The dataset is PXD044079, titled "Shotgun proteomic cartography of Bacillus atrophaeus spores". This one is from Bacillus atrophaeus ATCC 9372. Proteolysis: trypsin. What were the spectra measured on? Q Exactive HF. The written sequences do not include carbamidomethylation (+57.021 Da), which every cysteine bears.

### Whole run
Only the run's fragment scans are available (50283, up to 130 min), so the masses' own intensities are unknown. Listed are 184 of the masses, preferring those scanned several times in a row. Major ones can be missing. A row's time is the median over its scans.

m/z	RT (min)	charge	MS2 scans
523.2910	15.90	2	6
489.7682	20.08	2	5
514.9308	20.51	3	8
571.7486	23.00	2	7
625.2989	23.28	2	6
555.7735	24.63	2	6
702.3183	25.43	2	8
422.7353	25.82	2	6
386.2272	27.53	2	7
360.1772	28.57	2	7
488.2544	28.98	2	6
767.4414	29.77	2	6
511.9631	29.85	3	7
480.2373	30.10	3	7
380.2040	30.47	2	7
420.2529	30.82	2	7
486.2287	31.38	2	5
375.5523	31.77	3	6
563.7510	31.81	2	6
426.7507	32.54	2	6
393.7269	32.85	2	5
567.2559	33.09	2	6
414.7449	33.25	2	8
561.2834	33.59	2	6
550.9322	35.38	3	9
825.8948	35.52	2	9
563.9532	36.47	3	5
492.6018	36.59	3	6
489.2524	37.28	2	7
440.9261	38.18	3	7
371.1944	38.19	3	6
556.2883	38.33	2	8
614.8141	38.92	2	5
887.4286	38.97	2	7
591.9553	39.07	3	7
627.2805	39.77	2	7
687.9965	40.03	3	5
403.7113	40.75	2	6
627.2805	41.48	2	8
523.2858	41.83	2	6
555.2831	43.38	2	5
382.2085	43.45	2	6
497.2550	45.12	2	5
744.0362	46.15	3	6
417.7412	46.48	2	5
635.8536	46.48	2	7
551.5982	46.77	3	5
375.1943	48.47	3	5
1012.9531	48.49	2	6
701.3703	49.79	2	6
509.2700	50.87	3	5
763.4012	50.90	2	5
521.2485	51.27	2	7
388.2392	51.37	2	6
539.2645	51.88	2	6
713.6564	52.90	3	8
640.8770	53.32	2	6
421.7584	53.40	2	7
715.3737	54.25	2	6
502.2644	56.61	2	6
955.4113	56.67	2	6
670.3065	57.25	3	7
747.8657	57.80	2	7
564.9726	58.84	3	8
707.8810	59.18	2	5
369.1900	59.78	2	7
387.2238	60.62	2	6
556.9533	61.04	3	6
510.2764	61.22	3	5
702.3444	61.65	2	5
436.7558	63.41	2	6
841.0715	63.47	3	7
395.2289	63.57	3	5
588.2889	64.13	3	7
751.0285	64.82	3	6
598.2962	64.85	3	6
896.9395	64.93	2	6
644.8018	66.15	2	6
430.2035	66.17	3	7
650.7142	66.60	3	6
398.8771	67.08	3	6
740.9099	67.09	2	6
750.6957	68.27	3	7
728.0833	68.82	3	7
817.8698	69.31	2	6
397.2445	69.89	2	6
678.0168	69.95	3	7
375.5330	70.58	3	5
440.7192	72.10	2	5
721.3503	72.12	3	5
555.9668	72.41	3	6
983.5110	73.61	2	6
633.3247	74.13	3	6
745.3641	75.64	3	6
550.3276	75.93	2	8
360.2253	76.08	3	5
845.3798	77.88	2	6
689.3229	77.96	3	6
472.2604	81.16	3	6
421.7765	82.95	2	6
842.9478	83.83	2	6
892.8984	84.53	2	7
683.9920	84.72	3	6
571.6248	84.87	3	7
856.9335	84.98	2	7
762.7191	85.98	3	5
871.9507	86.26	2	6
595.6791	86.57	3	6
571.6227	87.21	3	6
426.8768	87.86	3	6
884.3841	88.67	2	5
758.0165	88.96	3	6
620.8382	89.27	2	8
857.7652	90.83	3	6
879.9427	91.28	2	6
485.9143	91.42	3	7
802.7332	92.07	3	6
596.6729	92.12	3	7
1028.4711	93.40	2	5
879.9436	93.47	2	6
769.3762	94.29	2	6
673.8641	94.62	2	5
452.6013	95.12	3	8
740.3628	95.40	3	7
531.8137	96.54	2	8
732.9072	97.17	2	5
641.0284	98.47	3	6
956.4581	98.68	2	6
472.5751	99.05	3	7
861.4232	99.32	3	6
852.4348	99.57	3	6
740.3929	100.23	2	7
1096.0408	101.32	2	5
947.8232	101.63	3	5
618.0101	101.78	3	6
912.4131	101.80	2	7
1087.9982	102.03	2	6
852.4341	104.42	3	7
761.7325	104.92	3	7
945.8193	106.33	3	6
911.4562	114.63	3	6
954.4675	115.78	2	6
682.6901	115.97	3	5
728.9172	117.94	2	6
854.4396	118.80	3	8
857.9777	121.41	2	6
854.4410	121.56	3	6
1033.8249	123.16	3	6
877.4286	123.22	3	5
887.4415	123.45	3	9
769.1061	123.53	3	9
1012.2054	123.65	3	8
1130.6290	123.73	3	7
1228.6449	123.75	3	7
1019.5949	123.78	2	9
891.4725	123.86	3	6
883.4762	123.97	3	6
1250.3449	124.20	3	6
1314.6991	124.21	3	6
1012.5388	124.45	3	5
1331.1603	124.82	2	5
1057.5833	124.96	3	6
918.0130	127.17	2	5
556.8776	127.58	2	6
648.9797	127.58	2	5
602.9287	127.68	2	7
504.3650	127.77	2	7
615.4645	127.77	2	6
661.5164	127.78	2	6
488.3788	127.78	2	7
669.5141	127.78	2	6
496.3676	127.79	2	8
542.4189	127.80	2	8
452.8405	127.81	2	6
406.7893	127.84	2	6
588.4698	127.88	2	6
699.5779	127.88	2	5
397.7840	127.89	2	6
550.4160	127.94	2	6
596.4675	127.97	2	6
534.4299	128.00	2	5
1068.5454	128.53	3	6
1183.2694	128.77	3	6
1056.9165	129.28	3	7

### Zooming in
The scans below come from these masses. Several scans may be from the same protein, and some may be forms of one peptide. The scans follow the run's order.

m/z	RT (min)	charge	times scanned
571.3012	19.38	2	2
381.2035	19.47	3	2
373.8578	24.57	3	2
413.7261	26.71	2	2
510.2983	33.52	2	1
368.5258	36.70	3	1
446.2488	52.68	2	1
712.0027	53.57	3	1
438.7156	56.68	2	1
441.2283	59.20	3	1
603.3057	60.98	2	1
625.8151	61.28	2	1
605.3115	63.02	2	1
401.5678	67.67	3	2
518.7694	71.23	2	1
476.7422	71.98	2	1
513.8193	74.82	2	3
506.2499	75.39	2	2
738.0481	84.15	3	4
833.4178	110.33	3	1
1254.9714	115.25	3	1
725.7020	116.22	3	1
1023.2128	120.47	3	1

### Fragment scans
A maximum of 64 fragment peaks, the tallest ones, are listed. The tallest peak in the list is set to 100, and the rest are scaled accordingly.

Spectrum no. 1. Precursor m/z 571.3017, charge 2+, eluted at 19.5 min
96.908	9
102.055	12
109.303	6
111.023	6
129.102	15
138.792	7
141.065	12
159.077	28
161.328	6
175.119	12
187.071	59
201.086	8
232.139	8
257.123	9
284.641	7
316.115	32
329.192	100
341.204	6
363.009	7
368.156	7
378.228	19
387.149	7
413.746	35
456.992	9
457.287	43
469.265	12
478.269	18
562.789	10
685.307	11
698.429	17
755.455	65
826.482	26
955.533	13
Likeliest peptide: GEEAGQLKPGR, probability 99%
Source protein: Imidazolonepropionase (hutI, A0ABN3ZFY3)
Peak assignments: 102.055 (immonium E); 159.077 (a2); 175.119 (y1); 187.071 (b2); 201.086 (internal EA); 232.139 (y2); 257.123 (internal AGQ); 316.115 (b3); 329.192 (y3); 341.204 (y6-NH3++); 378.228 (y7++); 387.149 (b4); 413.746 (y8++); 457.287 (y4); 469.265 (y9-H2O++); 478.269 (y9++); 562.789 (precursor-NH3++); 685.307 (b7); 698.429 (y6); 755.455 (y7); 826.482 (y8); 955.533 (y9)

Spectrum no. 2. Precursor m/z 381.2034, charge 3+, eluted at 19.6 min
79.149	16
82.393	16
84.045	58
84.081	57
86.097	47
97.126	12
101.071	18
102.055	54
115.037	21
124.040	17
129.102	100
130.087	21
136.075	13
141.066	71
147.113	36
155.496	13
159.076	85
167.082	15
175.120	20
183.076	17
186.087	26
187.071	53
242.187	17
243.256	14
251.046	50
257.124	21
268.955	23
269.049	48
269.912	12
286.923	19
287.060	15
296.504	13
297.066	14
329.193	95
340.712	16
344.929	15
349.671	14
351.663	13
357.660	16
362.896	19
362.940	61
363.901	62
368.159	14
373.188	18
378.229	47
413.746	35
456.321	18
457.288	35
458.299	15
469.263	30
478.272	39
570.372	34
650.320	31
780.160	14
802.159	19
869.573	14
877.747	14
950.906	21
Same neutral mass as scan 1, in a different charge state and at about the same time. Recurring here: scan 1's b2, y1, y3, y4, y7++, y8++ and y9++.
Likeliest peptide: GEEAGQLKPGR, probability 99%
Source protein: Imidazolonepropionase (hutI, A0ABN3ZFY3)
Peak assignments: 84.045 (immonium E-H2O); 84.081 (immonium K-NH3); 86.097 (immonium L/I); 101.071 (immonium Q); 102.055 (immonium E); 159.076 (a2); 175.120 (y1); 187.071 (b2); 257.124 (internal AGQ); 329.193 (y3); 378.229 (y7++); 413.746 (y8++); 457.288 (y4); 469.263 (y9-H2O++); 478.272 (y9++); 570.372 (y5)

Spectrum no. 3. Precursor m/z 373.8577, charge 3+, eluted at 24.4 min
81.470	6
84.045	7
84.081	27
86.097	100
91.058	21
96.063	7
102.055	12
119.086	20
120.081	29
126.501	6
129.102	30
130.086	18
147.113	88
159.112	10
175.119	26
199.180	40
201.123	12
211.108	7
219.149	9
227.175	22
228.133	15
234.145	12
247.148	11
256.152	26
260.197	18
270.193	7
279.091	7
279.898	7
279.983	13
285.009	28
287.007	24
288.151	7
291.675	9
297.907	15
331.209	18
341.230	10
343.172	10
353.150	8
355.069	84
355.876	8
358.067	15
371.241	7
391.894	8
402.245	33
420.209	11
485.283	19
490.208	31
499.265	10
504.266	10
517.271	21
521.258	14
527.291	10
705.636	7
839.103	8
Likeliest peptide: ARDM[Oxidation]IDAGVR, probability 99%
Source protein: Imidazolonepropionase (hutI, A0ABN3ZFY3)
Peak assignments: 86.097 (immonium L/I); 175.119 (y1); 228.133 (internal AGV); 331.209 (y3); 343.172 (b3); 402.245 (y4); 490.208 (b4); 499.265 (y5-H2O); 517.271 (y5)

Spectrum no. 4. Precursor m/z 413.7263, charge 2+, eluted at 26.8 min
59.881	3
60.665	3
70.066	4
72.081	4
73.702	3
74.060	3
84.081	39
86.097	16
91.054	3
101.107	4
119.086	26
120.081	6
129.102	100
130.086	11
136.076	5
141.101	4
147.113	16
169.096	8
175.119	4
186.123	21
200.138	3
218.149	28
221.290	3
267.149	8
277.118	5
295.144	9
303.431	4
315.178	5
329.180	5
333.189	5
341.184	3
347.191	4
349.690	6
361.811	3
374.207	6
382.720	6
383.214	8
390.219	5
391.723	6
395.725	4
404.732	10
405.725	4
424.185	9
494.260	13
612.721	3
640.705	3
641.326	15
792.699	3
Likeliest peptide: GKFFEAK, probability 99%
Source protein: Valine--tRNA ligase (valS, A0ABN3ZE92)
Peak assignments: 84.081 (immonium K-NH3); 101.107 (immonium K); 120.081 (immonium F); 129.102 (y1-H2O); 130.086 (y1-NH3); 147.113 (y1); 169.096 (b2-NH3); 186.123 (b2); 200.138 (y2-H2O); 218.149 (y2); 315.178 (b3-H2O); 329.180 (y3-H2O); 333.189 (b3); 347.191 (y3); 424.185 (internal FFE); 494.260 (y4); 641.326 (y5)

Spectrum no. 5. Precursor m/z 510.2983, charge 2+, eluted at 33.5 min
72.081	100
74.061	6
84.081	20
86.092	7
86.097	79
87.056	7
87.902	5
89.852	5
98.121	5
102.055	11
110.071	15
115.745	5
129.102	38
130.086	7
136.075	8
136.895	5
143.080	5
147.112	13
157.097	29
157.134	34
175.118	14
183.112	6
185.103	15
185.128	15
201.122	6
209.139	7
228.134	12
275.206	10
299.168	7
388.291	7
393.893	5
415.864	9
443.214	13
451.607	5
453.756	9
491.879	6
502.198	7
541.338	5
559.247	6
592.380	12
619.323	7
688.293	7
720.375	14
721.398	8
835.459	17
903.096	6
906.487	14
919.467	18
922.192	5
Likeliest peptide: LANEGFIKK, probability 99%
Source protein: Valine--tRNA ligase (valS, A0ABN3ZE92)
Peak assignments: 84.081 (immonium K-NH3); 86.097 (immonium L/I); 87.056 (immonium N); 102.055 (immonium E); 129.102 (y1-H2O); 130.086 (y1-NH3); 147.112 (y1); 157.134 (a2); 185.128 (b2); 275.206 (y2); 299.168 (b3); 388.291 (y3); 453.756 (y8++); 592.380 (y5); 835.459 (y7); 906.487 (y8)
Further peaks fit a co-eluting peptide: VGAATETELK (2+, m/z 509.77): 157.097 (b2); 228.134 (b3); 619.323 (y5); 720.375 (y6); 919.467 (y9)

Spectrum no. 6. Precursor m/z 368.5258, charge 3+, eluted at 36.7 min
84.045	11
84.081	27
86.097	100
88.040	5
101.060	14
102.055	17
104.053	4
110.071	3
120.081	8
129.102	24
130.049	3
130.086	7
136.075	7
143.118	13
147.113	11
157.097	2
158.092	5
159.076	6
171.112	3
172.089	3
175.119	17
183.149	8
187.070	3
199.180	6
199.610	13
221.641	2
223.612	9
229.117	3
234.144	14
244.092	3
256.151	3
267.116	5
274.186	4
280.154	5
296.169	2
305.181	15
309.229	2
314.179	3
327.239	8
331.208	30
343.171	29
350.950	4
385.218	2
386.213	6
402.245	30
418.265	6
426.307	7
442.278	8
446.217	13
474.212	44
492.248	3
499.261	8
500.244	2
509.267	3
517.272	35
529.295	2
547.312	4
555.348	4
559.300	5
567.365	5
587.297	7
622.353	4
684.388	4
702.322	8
Against scan 3, the neutral mass is about 16.00 Da lighter. Shared peaks include that scan's b3, y1, y3, y4 and y5. Moved by the same mass: scan 3's b4 to 474.212.
Likeliest peptide: ARDMIDAGVR, probability 99%
Source protein: Imidazolonepropionase (hutI, A0ABN3ZFY3)
Peak assignments: 86.097 (immonium L/I); 88.040 (immonium D); 104.053 (immonium M); 129.102 (internal GV-CO); 157.097 (internal GV); 158.092 (y1-NH3); 159.076 (internal DA-CO); 172.089 (b3++); 175.119 (y1); 187.070 (internal DA); 229.117 (internal ID); 244.092 (internal DAG); 274.186 (y2); 314.179 (y3-NH3); 331.208 (y3); 343.171 (b3); 385.218 (y4-NH3); 402.245 (y4); 446.217 (a4); 474.212 (b4); 499.261 (y5-H2O); 500.244 (y5-NH3); 517.272 (y5); 559.300 (a5); 587.297 (b5); 702.322 (b6)
Further peaks fit a co-eluting peptide: KVVVEEIASK (3+, m/z 367.89): 147.113 (y1); 234.144 (y2); 305.181 (y3); 327.239 (b3); 418.265 (y4); 426.307 (b4); 555.348 (b5); 684.388 (b6)

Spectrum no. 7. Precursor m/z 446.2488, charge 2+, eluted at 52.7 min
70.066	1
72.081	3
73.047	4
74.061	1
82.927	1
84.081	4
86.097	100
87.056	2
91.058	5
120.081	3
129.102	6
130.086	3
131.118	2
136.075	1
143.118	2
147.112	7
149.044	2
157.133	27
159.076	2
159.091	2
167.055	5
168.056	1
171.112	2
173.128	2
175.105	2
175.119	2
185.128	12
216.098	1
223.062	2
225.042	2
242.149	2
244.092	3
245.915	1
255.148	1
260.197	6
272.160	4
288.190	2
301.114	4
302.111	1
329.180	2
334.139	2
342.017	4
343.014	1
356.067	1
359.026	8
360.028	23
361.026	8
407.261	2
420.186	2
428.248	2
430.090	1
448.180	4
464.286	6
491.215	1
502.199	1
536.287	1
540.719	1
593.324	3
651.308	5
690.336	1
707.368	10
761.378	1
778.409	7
Relative to scan 5, this peptide measures about 128.10 Da lighter. Recurring here: scan 5's b2 and y1. Moved by the same mass: that scan's y3 to 260.197 (y2 here), y5 to 464.286 (y4 here), y7 to 707.368 (y6 here).
Likeliest peptide: LANEGFIK, probability 99%
Source protein: Valine--tRNA ligase (valS, A0ABN3ZE92)
Peak assignments: 84.081 (immonium K-NH3); 86.097 (immonium L/I); 87.056 (immonium N); 120.081 (immonium F); 129.102 (y1-H2O); 130.086 (y1-NH3); 147.112 (y1); 157.133 (a2); 185.128 (b2); 216.098 (internal NE-CO); 244.092 (internal NE); 260.197 (y2); 301.114 (internal NEG); 334.139 (internal EGF); 407.261 (y3); 448.180 (internal NEGF); 464.286 (y4); 593.324 (y5); 690.336 (y6-NH3); 707.368 (y6); 761.378 (y7-NH3); 778.409 (y7)

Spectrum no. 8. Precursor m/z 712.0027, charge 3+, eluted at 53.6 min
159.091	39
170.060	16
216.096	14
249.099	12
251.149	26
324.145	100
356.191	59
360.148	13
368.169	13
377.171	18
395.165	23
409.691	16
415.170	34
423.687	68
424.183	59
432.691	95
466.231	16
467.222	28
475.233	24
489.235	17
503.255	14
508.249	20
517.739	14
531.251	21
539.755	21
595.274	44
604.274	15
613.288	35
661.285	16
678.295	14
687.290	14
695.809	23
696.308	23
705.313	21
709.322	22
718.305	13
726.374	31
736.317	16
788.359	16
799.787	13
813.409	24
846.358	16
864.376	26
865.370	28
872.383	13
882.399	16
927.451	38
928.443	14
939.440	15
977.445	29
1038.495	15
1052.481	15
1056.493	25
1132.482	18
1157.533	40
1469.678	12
Likeliest peptide: WHTSHSQITENSIEQHIS, probability 98%
Source protein: Bacillithiol system redox-active protein YtxJ (BATR1942_12690, A0ABN3ZGP4)
Peak assignments: 159.091 (immonium W); 216.096 (internal SQ); 251.149 (internal HI); 324.145 (b2); 356.191 (y3); 395.165 (internal EQH); 423.687 (b7-H2O++); 424.183 (b7-NH3++); 432.691 (b7++); 467.222 (y4-NH3); 489.235 (b8++); 508.249 (internal IEQH); 531.251 (b9-NH3++); 539.755 (b9++); 595.274 (y5-H2O); 604.274 (b10++); 613.288 (y5); 695.809 (b12-H2O++); 696.308 (b12-NH3++); 718.305 (b6-H2O); 726.374 (y6); 736.317 (b6); 813.409 (y7); 846.358 (b7-H2O); 864.376 (b7); 927.451 (y8); 977.445 (b8); 1038.495 (y9-H2O); 1056.493 (y9); 1157.533 (y10)

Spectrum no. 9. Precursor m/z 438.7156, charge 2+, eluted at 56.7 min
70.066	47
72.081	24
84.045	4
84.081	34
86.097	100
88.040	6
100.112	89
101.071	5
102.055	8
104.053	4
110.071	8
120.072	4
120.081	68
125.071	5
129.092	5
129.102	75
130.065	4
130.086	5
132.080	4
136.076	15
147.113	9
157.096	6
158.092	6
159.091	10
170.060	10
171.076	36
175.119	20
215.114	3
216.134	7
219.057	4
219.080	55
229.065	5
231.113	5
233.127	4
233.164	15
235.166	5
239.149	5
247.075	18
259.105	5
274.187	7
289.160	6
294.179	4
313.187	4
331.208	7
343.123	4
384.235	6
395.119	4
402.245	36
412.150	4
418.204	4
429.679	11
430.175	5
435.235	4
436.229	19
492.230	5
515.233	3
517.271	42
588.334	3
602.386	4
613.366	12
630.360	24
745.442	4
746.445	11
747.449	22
Relative to scan 6, the neutral mass is about 227.14 Da lighter. Shared peaks include that scan's y1, y2, y3, y4 and y5. Moved by the same mass: that scan's b4 to 247.075 (b2 here).
Likeliest peptide: DMIDAGVR, probability 99%
Source protein: Imidazolonepropionase (hutI, A0ABN3ZFY3)
Peak assignments: 72.081 (immonium V); 86.097 (immonium L/I); 88.040 (a1); 104.053 (immonium M); 158.092 (y1-NH3); 175.119 (y1); 219.080 (a2); 229.065 (b2-H2O); 247.075 (b2); 274.187 (y2); 331.208 (y3); 384.235 (y4-H2O); 402.245 (y4); 517.271 (y5); 630.360 (y6)

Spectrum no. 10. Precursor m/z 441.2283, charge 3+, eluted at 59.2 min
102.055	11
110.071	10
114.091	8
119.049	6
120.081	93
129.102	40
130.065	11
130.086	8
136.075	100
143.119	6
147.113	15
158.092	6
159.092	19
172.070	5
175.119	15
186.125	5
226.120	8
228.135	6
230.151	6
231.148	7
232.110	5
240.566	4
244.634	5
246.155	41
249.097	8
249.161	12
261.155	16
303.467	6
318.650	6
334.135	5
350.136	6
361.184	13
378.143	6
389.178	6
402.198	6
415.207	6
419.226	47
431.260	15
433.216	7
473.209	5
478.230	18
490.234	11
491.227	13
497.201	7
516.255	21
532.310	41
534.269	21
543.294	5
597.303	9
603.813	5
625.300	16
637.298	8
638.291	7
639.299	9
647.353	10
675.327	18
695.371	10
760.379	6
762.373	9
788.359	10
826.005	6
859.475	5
Likeliest peptide: ERFTLDEGLNK, probability 99%
Source protein: Valine--tRNA ligase (valS, A0ABN3ZE92)
Peak assignments: 102.055 (a1); 120.081 (immonium F); 129.102 (y1-H2O); 130.086 (y1-NH3); 147.113 (y1); 261.155 (y2); 415.207 (b3-H2O); 431.260 (y4); 433.216 (b3); 516.255 (b4-H2O); 534.269 (b4); 647.353 (b5); 675.327 (y6); 762.373 (b6)

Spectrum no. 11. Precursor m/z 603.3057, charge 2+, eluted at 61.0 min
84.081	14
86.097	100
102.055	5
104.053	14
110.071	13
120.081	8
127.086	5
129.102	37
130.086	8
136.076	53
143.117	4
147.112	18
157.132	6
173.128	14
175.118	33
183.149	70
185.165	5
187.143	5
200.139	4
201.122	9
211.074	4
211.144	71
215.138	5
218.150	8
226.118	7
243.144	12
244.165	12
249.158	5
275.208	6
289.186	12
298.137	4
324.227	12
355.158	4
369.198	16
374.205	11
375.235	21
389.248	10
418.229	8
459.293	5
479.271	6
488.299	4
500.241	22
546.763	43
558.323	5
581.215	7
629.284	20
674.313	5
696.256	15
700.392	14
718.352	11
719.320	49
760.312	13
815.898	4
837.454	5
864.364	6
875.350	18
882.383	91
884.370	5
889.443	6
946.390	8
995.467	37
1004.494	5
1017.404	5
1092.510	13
Likeliest peptide: LPLYGEDEAAK, probability 99%
Source protein: Valine--tRNA ligase (valS, A0ABN3ZE92)
Peak assignments: 84.081 (immonium K-NH3); 86.097 (immonium L/I); 102.055 (immonium E); 129.102 (y1-H2O); 130.086 (y1-NH3); 136.076 (immonium Y); 147.112 (y1); 183.149 (a2); 200.139 (y2-H2O); 201.122 (y2-NH3); 211.144 (b2); 218.150 (y2); 289.186 (y3); 324.227 (b3); 374.205 (internal PLY); 418.229 (y4); 546.763 (y10++); 719.320 (y7); 864.364 (y8-H2O); 882.383 (y8); 995.467 (y9); 1092.510 (y10)

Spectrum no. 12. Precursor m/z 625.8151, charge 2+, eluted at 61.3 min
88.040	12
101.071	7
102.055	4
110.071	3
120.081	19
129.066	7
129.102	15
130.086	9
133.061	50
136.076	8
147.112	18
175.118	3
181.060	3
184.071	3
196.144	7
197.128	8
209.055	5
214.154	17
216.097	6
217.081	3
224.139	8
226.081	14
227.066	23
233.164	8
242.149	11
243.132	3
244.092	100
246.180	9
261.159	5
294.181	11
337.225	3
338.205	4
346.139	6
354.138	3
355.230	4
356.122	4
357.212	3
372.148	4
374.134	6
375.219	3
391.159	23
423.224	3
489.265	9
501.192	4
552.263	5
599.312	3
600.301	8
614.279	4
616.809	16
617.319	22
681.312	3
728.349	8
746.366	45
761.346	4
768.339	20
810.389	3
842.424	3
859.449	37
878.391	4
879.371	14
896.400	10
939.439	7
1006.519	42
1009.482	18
Likeliest peptide: QLIQSEEEFK, probability 99%
Source protein: Bacillithiol system redox-active protein YtxJ (BATR1942_12690, A0ABN3ZGP4)
Peak assignments: 101.071 (a1); 102.055 (immonium E); 120.081 (immonium F); 129.102 (y1-H2O); 130.086 (y1-NH3); 147.112 (y1); 214.154 (a2); 224.139 (b2-H2O); 242.149 (b2); 294.181 (y2); 337.225 (b3-H2O); 338.205 (b3-NH3); 355.230 (b3); 423.224 (y3); 552.263 (y4); 616.809 (precursor-H2O++); 681.312 (y5); 768.339 (y6); 810.389 (b7-H2O); 878.391 (y7-H2O); 879.371 (y7-NH3); 896.400 (y7); 939.439 (b8-H2O); 1009.482 (y8)
Further peaks fit a co-eluting peptide: DQFLEQNEVK (2+, m/z 625.31): 244.092 (b2); 246.180 (y2); 391.159 (b3); 489.265 (y4); 746.366 (y6); 761.346 (b6); 859.449 (y7); 1006.519 (y8)

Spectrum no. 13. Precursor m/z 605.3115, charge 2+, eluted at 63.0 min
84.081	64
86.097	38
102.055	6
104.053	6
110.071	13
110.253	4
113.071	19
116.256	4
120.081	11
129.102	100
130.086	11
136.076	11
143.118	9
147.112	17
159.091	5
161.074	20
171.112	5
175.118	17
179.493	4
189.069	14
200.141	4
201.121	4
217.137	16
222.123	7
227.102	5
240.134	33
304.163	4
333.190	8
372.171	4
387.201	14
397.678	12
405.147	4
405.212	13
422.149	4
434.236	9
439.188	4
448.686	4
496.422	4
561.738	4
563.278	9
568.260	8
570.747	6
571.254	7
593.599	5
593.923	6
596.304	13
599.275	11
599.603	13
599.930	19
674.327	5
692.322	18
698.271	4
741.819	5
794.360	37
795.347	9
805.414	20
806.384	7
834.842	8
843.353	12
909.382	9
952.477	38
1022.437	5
Likeliest peptide: EKFLEETWK, probability 99%
Source protein: Valine--tRNA ligase (valS, A0ABN3ZE92)
Peak assignments: 84.081 (immonium K-NH3); 86.097 (immonium L/I); 102.055 (a1); 120.081 (immonium F); 129.102 (y1-H2O); 130.086 (y1-NH3); 147.112 (y1); 159.091 (immonium W); 240.134 (b2-H2O); 333.190 (y2); 387.201 (b3-H2O); 405.212 (b3); 434.236 (y3); 563.278 (y4); 596.304 (precursor-H2O++); 692.322 (y5); 805.414 (y6); 952.477 (y7)

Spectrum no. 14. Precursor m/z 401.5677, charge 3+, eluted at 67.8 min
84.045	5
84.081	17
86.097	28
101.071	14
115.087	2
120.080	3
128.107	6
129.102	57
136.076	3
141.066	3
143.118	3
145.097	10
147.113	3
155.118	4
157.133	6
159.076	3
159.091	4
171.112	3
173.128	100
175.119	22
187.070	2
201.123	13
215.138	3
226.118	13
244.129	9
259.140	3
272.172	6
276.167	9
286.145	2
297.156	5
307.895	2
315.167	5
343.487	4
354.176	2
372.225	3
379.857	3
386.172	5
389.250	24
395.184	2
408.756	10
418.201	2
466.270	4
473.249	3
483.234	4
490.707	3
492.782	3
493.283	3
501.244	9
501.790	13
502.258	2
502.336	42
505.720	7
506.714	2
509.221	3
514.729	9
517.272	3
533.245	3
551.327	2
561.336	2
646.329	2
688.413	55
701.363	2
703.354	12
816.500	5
Likeliest peptide: TVADKWILTR, probability 99%
Source protein: Valine--tRNA ligase (valS, A0ABN3ZE92)
Peak assignments: 84.081 (immonium K-NH3); 86.097 (immonium L/I); 143.118 (internal VA-CO); 159.076 (internal AD-CO); 159.091 (immonium W); 171.112 (internal VA); 173.128 (a2); 175.119 (y1); 187.070 (internal AD); 201.123 (b2); 215.138 (internal LT); 244.129 (internal DK); 259.140 (y2-NH3); 276.167 (y2); 315.167 (internal ADK); 372.225 (y3-NH3); 389.250 (y3); 408.756 (y6++); 466.270 (y7++); 492.782 (y8-H2O++); 493.283 (y8-H2O++ isotope); 501.244 (internal ADKW); 501.790 (y8++); 502.336 (y4); 551.327 (y9++); 688.413 (y5); 701.363 (b6); 816.500 (y6)

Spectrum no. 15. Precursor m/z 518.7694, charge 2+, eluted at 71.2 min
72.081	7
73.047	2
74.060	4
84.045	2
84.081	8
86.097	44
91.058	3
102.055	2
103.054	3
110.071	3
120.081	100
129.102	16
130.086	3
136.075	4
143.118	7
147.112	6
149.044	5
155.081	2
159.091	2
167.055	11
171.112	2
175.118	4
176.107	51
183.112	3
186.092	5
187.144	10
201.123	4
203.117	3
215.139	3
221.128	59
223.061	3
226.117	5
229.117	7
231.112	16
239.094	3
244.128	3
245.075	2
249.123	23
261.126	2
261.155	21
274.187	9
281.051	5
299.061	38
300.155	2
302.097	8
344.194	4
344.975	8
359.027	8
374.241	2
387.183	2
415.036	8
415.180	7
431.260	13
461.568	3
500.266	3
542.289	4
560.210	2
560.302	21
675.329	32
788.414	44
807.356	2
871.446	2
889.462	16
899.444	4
Against scan 10, this peptide measures about 285.14 Da lighter. Recurring here: scan 10's y1, y2, y4 and y6. Moved by the same mass: scan 10's b4 to 249.123 (b2 here).
Likeliest peptide: FTLDEGLNK, probability 99%
Source protein: Valine--tRNA ligase (valS, A0ABN3ZE92)
Peak assignments: 74.060 (immonium T); 84.045 (immonium E-H2O); 84.081 (immonium K-NH3); 86.097 (immonium L/I); 102.055 (immonium E); 120.081 (immonium F); 129.102 (y1-H2O); 130.086 (y1-NH3); 143.118 (internal GL-CO); 147.112 (y1); 171.112 (internal GL); 187.144 (internal TL-CO); 201.123 (internal LD-CO); 215.139 (internal TL); 221.128 (a2); 229.117 (internal LD); 231.112 (b2-H2O); 244.128 (y2-NH3); 245.075 (internal DE); 249.123 (b2); 261.155 (y2); 300.155 (internal EGL); 302.097 (internal DEG); 344.194 (b3-H2O); 374.241 (y3); 415.180 (internal LDEG); 431.260 (y4); 542.289 (y5-H2O); 560.302 (y5); 675.329 (y6); 788.414 (y7); 871.446 (y8-H2O); 889.462 (y8)

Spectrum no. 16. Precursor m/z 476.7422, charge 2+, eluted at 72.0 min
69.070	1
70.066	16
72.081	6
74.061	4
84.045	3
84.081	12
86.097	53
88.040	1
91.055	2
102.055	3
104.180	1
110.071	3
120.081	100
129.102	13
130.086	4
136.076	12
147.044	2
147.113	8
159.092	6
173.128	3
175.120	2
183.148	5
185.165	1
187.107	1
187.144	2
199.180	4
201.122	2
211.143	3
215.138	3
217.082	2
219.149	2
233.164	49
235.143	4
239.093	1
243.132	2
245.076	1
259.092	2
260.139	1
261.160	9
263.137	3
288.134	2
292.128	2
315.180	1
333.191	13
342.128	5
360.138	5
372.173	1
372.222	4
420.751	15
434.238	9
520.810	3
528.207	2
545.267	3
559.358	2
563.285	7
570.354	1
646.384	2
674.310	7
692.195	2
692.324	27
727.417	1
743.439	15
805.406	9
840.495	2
Relative to scan 13, this peptide measures about 257.14 Da lighter. The peaks in common include scan 13's y1, y2, y3, y4, y5 and y6.
Likeliest peptide: FLEETWK, probability 99%
Source protein: Valine--tRNA ligase (valS, A0ABN3ZE92)
Peak assignments: 74.061 (immonium T); 84.045 (immonium E-H2O); 84.081 (immonium K-NH3); 86.097 (immonium L/I); 102.055 (immonium E); 120.081 (immonium F); 129.102 (y1-H2O); 130.086 (y1-NH3); 147.113 (y1); 159.092 (immonium W); 215.138 (internal LE-CO); 233.164 (a2); 243.132 (internal LE); 259.092 (internal EE); 260.139 (internal TW-CO); 261.160 (b2); 288.134 (internal TW); 315.180 (y2-H2O); 333.191 (y2); 342.128 (internal EET-H2O); 360.138 (internal EET); 372.173 (internal LEE); 434.238 (y3); 545.267 (y4-H2O); 563.285 (y4); 674.310 (y5-H2O); 692.324 (y5); 805.406 (y6)

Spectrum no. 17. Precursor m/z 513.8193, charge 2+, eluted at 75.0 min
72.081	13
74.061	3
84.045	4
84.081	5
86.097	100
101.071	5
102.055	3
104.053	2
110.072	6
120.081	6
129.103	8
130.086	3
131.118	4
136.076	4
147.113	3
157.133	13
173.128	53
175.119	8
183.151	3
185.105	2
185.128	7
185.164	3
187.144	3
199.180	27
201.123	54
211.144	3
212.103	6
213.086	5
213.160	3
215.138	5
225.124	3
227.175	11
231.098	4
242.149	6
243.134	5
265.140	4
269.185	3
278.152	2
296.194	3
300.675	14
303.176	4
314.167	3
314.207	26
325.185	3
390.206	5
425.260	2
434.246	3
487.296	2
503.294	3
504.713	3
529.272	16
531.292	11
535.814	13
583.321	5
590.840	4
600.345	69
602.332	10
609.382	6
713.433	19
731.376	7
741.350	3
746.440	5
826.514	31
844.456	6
Likeliest peptide: TVILPITNR, probability 99%
Source protein: Valine--tRNA ligase (valS, A0ABN3ZE92)
Peak assignments: 72.081 (immonium V); 74.061 (a1); 86.097 (immonium L/I); 173.128 (a2); 175.119 (y1); 183.151 (internal LP-CO); 185.164 (internal VI-CO); 187.144 (internal IT-CO); 199.180 (internal IL-CO); 201.123 (b2); 211.144 (internal LP); 213.160 (internal VI); 215.138 (internal IT); 227.175 (internal IL); 296.194 (b3-H2O); 300.675 (y5++); 314.207 (b3); 390.206 (y3); 503.294 (y4); 583.321 (y5-NH3); 600.345 (y5); 713.433 (y6); 826.514 (y7)

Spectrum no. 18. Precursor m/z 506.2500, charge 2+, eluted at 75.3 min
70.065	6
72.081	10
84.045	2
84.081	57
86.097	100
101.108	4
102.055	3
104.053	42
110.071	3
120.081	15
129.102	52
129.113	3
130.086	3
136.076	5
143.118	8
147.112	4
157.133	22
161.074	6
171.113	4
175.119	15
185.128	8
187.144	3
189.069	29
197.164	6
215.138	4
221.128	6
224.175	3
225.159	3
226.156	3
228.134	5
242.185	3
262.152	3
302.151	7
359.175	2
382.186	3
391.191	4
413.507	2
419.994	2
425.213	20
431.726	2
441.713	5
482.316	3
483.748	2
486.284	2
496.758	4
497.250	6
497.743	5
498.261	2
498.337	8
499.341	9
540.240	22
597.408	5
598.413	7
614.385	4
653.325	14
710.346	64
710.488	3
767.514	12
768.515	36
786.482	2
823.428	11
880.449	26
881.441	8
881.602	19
Likeliest peptide: MGLGLDYSR, probability 99%
Source protein: Valine--tRNA ligase (valS, A0ABN3ZE92)
Peak assignments: 86.097 (immonium L/I); 104.053 (immonium M); 129.113 (immonium R); 136.076 (immonium Y); 143.118 (internal GL-CO); 161.074 (a2); 171.113 (internal GL); 175.119 (y1); 189.069 (b2); 228.134 (internal GLG); 262.152 (y2); 302.151 (b3); 359.175 (b4); 425.213 (y3); 431.726 (y8-H2O++); 540.240 (y4); 653.325 (y5); 710.346 (y6); 823.428 (y7); 880.449 (y8)
Further peaks fit a co-eluting peptide: KLGIVPILR (2+, m/z 504.85): 242.185 (b2); 498.337 (y4); 597.408 (y5); 710.488 (y6); 767.514 (y7)

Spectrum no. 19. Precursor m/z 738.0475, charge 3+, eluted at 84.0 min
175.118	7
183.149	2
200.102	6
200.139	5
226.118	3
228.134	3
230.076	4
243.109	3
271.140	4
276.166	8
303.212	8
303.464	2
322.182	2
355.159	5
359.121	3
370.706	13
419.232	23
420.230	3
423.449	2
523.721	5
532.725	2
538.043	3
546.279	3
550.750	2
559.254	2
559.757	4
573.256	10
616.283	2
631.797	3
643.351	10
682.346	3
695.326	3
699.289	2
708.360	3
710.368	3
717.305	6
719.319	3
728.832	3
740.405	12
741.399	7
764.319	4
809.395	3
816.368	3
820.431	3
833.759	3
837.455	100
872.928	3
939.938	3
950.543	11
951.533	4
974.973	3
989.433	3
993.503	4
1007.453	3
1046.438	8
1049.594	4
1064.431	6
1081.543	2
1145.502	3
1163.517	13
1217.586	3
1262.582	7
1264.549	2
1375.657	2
Likeliest peptide: NDETKEPYSVVIPPPNVTGR, probability 99%
Source protein: Valine--tRNA ligase (valS, A0ABN3ZE92)
Peak assignments: 175.118 (y1); 230.076 (b2); 322.182 (y6++); 359.121 (b3); 370.706 (y7++); 419.232 (y8++); 523.721 (b9-H2O++); 532.725 (b9++); 573.256 (b10-H2O++); 631.797 (b11++); 643.351 (y6); 699.289 (b6-H2O); 717.305 (b6); 740.405 (y7); 820.431 (y8-NH3); 837.455 (y8); 950.543 (y9); 1046.438 (b9-H2O); 1049.594 (y10); 1145.502 (b10-H2O); 1163.517 (b10); 1262.582 (b11); 1375.657 (b12)

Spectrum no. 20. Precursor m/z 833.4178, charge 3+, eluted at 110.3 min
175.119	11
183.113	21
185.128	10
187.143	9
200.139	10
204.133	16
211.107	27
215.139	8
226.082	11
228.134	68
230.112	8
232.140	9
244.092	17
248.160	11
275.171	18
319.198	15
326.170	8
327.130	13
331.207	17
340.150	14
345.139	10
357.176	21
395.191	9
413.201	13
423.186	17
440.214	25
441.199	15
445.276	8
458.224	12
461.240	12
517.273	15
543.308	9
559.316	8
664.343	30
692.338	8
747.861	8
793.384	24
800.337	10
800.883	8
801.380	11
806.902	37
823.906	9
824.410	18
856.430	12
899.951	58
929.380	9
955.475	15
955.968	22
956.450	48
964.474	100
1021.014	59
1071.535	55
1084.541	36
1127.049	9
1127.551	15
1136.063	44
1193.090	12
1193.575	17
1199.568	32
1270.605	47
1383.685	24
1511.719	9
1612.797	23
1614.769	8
Likeliest peptide: LNETIESVTQLADKYEFGEVGR, probability 99%
Source protein: Valine--tRNA ligase (valS, A0ABN3ZE92)
Peak assignments: 175.119 (y1); 185.128 (internal LA); 187.143 (internal TI-CO); 200.139 (a2); 211.107 (b2-NH3); 215.139 (internal TI); 226.082 (internal NE-H2O); 228.134 (b2); 230.112 (internal TQ); 232.140 (y2); 244.092 (internal NE); 327.130 (internal NET-H2O); 331.207 (y3); 340.150 (b3-NH3); 345.139 (internal NET); 357.176 (b3); 440.214 (b4-H2O); 441.199 (b4-NH3); 458.224 (b4); 517.273 (y5); 664.343 (y6); 747.861 (y13-NH3++); 793.384 (y7); 806.902 (y14++); 856.430 (y15++); 899.951 (y16++); 955.475 (y17-H2O++); 955.968 (y17-NH3++); 956.450 (y8); 964.474 (y17++); 1021.014 (y18++); 1071.535 (y19++); 1084.541 (y9); 1127.049 (y20-H2O++); 1127.551 (y20-NH3++); 1136.063 (y20++); 1193.090 (y21++); 1199.568 (y10); 1270.605 (y11); 1383.685 (y12); 1612.797 (y14)

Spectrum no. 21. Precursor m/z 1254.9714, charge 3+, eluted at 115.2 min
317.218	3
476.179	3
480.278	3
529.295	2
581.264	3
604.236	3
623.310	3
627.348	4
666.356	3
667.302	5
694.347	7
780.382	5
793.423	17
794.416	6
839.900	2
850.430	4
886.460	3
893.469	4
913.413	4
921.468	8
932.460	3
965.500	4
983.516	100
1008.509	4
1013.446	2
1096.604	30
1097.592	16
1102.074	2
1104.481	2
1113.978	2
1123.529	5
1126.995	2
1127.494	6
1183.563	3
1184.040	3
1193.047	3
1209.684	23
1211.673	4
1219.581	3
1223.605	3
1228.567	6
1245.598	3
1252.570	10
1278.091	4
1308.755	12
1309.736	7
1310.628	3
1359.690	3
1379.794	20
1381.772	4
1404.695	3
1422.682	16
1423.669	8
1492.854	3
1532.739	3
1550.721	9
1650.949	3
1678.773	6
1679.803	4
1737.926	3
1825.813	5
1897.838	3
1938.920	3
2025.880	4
Likeliest peptide: AVSADHLVGASDEGIQQM[Oxidation]AESGTIAVLLPGTTFYLGK, probability 99%
Source protein: Imidazolonepropionase (hutI, A0ABN3ZFY3)
Peak assignments: 317.218 (y3); 476.179 (internal QM[Oxidation]AE); 480.278 (y4); 581.264 (b6); 627.348 (y5); 666.356 (a7); 667.302 (internal PGTTFY); 694.347 (b7); 793.423 (b8); 839.900 (b17++); 850.430 (b9); 886.460 (y8); 913.413 (b18++); 921.468 (b10); 965.500 (y9-H2O); 983.516 (y9); 1008.509 (b11); 1013.446 (b20++); 1096.604 (y10); 1123.529 (b12); 1126.995 (b23-H2O++); 1127.494 (b23-NH3++); 1183.563 (b24-H2O++); 1184.040 (b24-NH3++); 1209.684 (y11); 1219.581 (b25-NH3++); 1252.570 (b13); 1308.755 (y12); 1379.794 (y13); 1404.695 (b15-H2O); 1422.682 (b15); 1492.854 (y14); 1532.739 (b16-H2O); 1550.721 (b16); 1650.949 (y16); 1678.773 (b17); 1825.813 (b18); 2025.880 (b20)

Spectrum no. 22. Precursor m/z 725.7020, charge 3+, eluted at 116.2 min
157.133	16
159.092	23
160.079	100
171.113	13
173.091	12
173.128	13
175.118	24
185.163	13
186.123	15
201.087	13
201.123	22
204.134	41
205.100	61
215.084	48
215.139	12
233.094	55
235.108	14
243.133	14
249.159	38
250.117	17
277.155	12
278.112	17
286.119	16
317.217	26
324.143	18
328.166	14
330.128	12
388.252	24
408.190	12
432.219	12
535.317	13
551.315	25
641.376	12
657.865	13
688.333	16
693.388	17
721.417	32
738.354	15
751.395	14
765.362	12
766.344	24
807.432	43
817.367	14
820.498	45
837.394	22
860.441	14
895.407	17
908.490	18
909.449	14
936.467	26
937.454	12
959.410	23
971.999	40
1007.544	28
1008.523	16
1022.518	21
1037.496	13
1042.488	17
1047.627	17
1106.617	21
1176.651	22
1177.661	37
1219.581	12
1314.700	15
Likeliest peptide: MTAEEIWHAVTVNAAYAIGK, probability 99%
Source protein: Imidazolonepropionase (hutI, A0ABN3ZFY3)
Peak assignments: 159.092 (immonium W); 186.123 (y2-H2O); 204.134 (y2); 205.100 (a2); 215.084 (b2-H2O); 233.094 (b2); 286.119 (b3-H2O); 317.217 (y3); 330.128 (internal AEE); 388.252 (y4); 551.315 (y5); 657.865 (y13++); 693.388 (y7); 807.432 (y8); 971.999 (y18++); 1007.544 (y10); 1022.518 (y19++); 1106.617 (y11); 1177.661 (y12); 1314.700 (y13)

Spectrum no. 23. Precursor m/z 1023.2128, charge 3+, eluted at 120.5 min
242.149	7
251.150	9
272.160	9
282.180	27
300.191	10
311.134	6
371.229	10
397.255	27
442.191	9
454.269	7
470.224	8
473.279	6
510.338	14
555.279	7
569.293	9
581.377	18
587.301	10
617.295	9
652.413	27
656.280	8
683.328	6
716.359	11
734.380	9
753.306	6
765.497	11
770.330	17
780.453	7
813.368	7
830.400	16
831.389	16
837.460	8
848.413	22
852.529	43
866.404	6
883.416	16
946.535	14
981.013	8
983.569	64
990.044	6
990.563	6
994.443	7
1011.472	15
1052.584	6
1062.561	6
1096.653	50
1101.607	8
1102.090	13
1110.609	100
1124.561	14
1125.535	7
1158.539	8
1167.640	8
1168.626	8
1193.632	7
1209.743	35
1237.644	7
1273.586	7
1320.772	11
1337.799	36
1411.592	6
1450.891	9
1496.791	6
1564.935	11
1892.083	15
Likeliest peptide: VSLATDFNPGSSPTENIQLIMSIAALHLK, probability 99%
Source protein: Imidazolonepropionase (hutI, A0ABN3ZFY3)
Peak assignments: 242.149 (internal IQ); 251.150 (internal LH); 272.160 (internal SLA); 282.180 (b3-H2O); 300.191 (b3); 371.229 (b4); 397.255 (y3); 442.191 (internal PTEN); 454.269 (b5-H2O); 510.338 (y4); 555.279 (internal PTENI); 569.293 (b6-H2O); 581.377 (y5); 587.301 (b6); 652.413 (y6); 716.359 (b7-H2O); 734.380 (b7); 765.497 (y7); 830.400 (b8-H2O); 831.389 (b8-NH3); 848.413 (b8); 852.529 (y8); 946.535 (y17++); 983.569 (y9); 990.044 (y18++); 1096.653 (y10); 1101.607 (y21-H2O++); 1102.090 (y21-NH3++); 1110.609 (y21++); 1158.539 (b12-H2O); 1167.640 (y22++); 1209.743 (y11); 1320.772 (y12-NH3); 1337.799 (y12); 1450.891 (y13); 1564.935 (y14); 1892.083 (y17)

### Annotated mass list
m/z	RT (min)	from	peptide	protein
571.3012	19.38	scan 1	GEEAGQLKPGR	hutI
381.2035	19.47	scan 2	GEEAGQLKPGR	hutI
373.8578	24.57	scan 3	ARDM[Oxidation]IDAGVR	hutI
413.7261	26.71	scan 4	GKFFEAK	valS
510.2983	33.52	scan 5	LANEGFIKK	valS
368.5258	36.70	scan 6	ARDMIDAGVR	hutI
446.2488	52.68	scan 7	LANEGFIK	valS
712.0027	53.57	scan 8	WHTSHSQITENSIEQHIS	Bacillithiol system redox-active protein YtxJ (A0ABN3ZGP4)
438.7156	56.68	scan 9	DMIDAGVR	hutI
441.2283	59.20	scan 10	ERFTLDEGLNK	valS
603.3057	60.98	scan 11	LPLYGEDEAAK	valS
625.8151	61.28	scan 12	QLIQSEEEFK	Bacillithiol system redox-active protein YtxJ (A0ABN3ZGP4)
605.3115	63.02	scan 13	EKFLEETWK	valS
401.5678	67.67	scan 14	TVADKWILTR	valS
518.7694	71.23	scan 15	FTLDEGLNK	valS
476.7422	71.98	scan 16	FLEETWK	valS
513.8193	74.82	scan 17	TVILPITNR	valS
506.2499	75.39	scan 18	MGLGLDYSR	valS
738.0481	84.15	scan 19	NDETKEPYSVVIPPPNVTGR	valS
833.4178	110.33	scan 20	LNETIESVTQLADKYEFGEVGR	valS
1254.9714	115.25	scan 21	AVSADHLVGASDEGIQQM[Oxidation]AESGTIAVLLPGTTFYLGK	hutI
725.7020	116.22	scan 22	MTAEEIWHAVTVNAAYAIGK	hutI
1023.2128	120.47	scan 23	VSLATDFNPGSSPTENIQLIMSIAALHLK	hutI

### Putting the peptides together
- Scans 1, 2, 3, 6, 9, 21, 22 and 23: 6 peptides of Imidazolonepropionase (hutI, A0ABN3ZFY3). These scans cover residues 267-303 and 309-378 of its 421 residues.
- Scans 4, 5, 7, 10, 11, 13, 14, 15, 16, 17, 18, 19 and 20: 13 peptides of Valine--tRNA ligase (valS, A0ABN3ZE92). These scans cover residues 28-54, 114-122, 138-157, 249-257, 605-636, 656-666 and 840-848 of its 880 residues.
- Scans 8 and 12: 2 peptides of Bacillithiol system redox-active protein YtxJ (BATR1942_12690, A0ABN3ZGP4). These scans cover residues 4-13 and 91-108 of its 108 residues.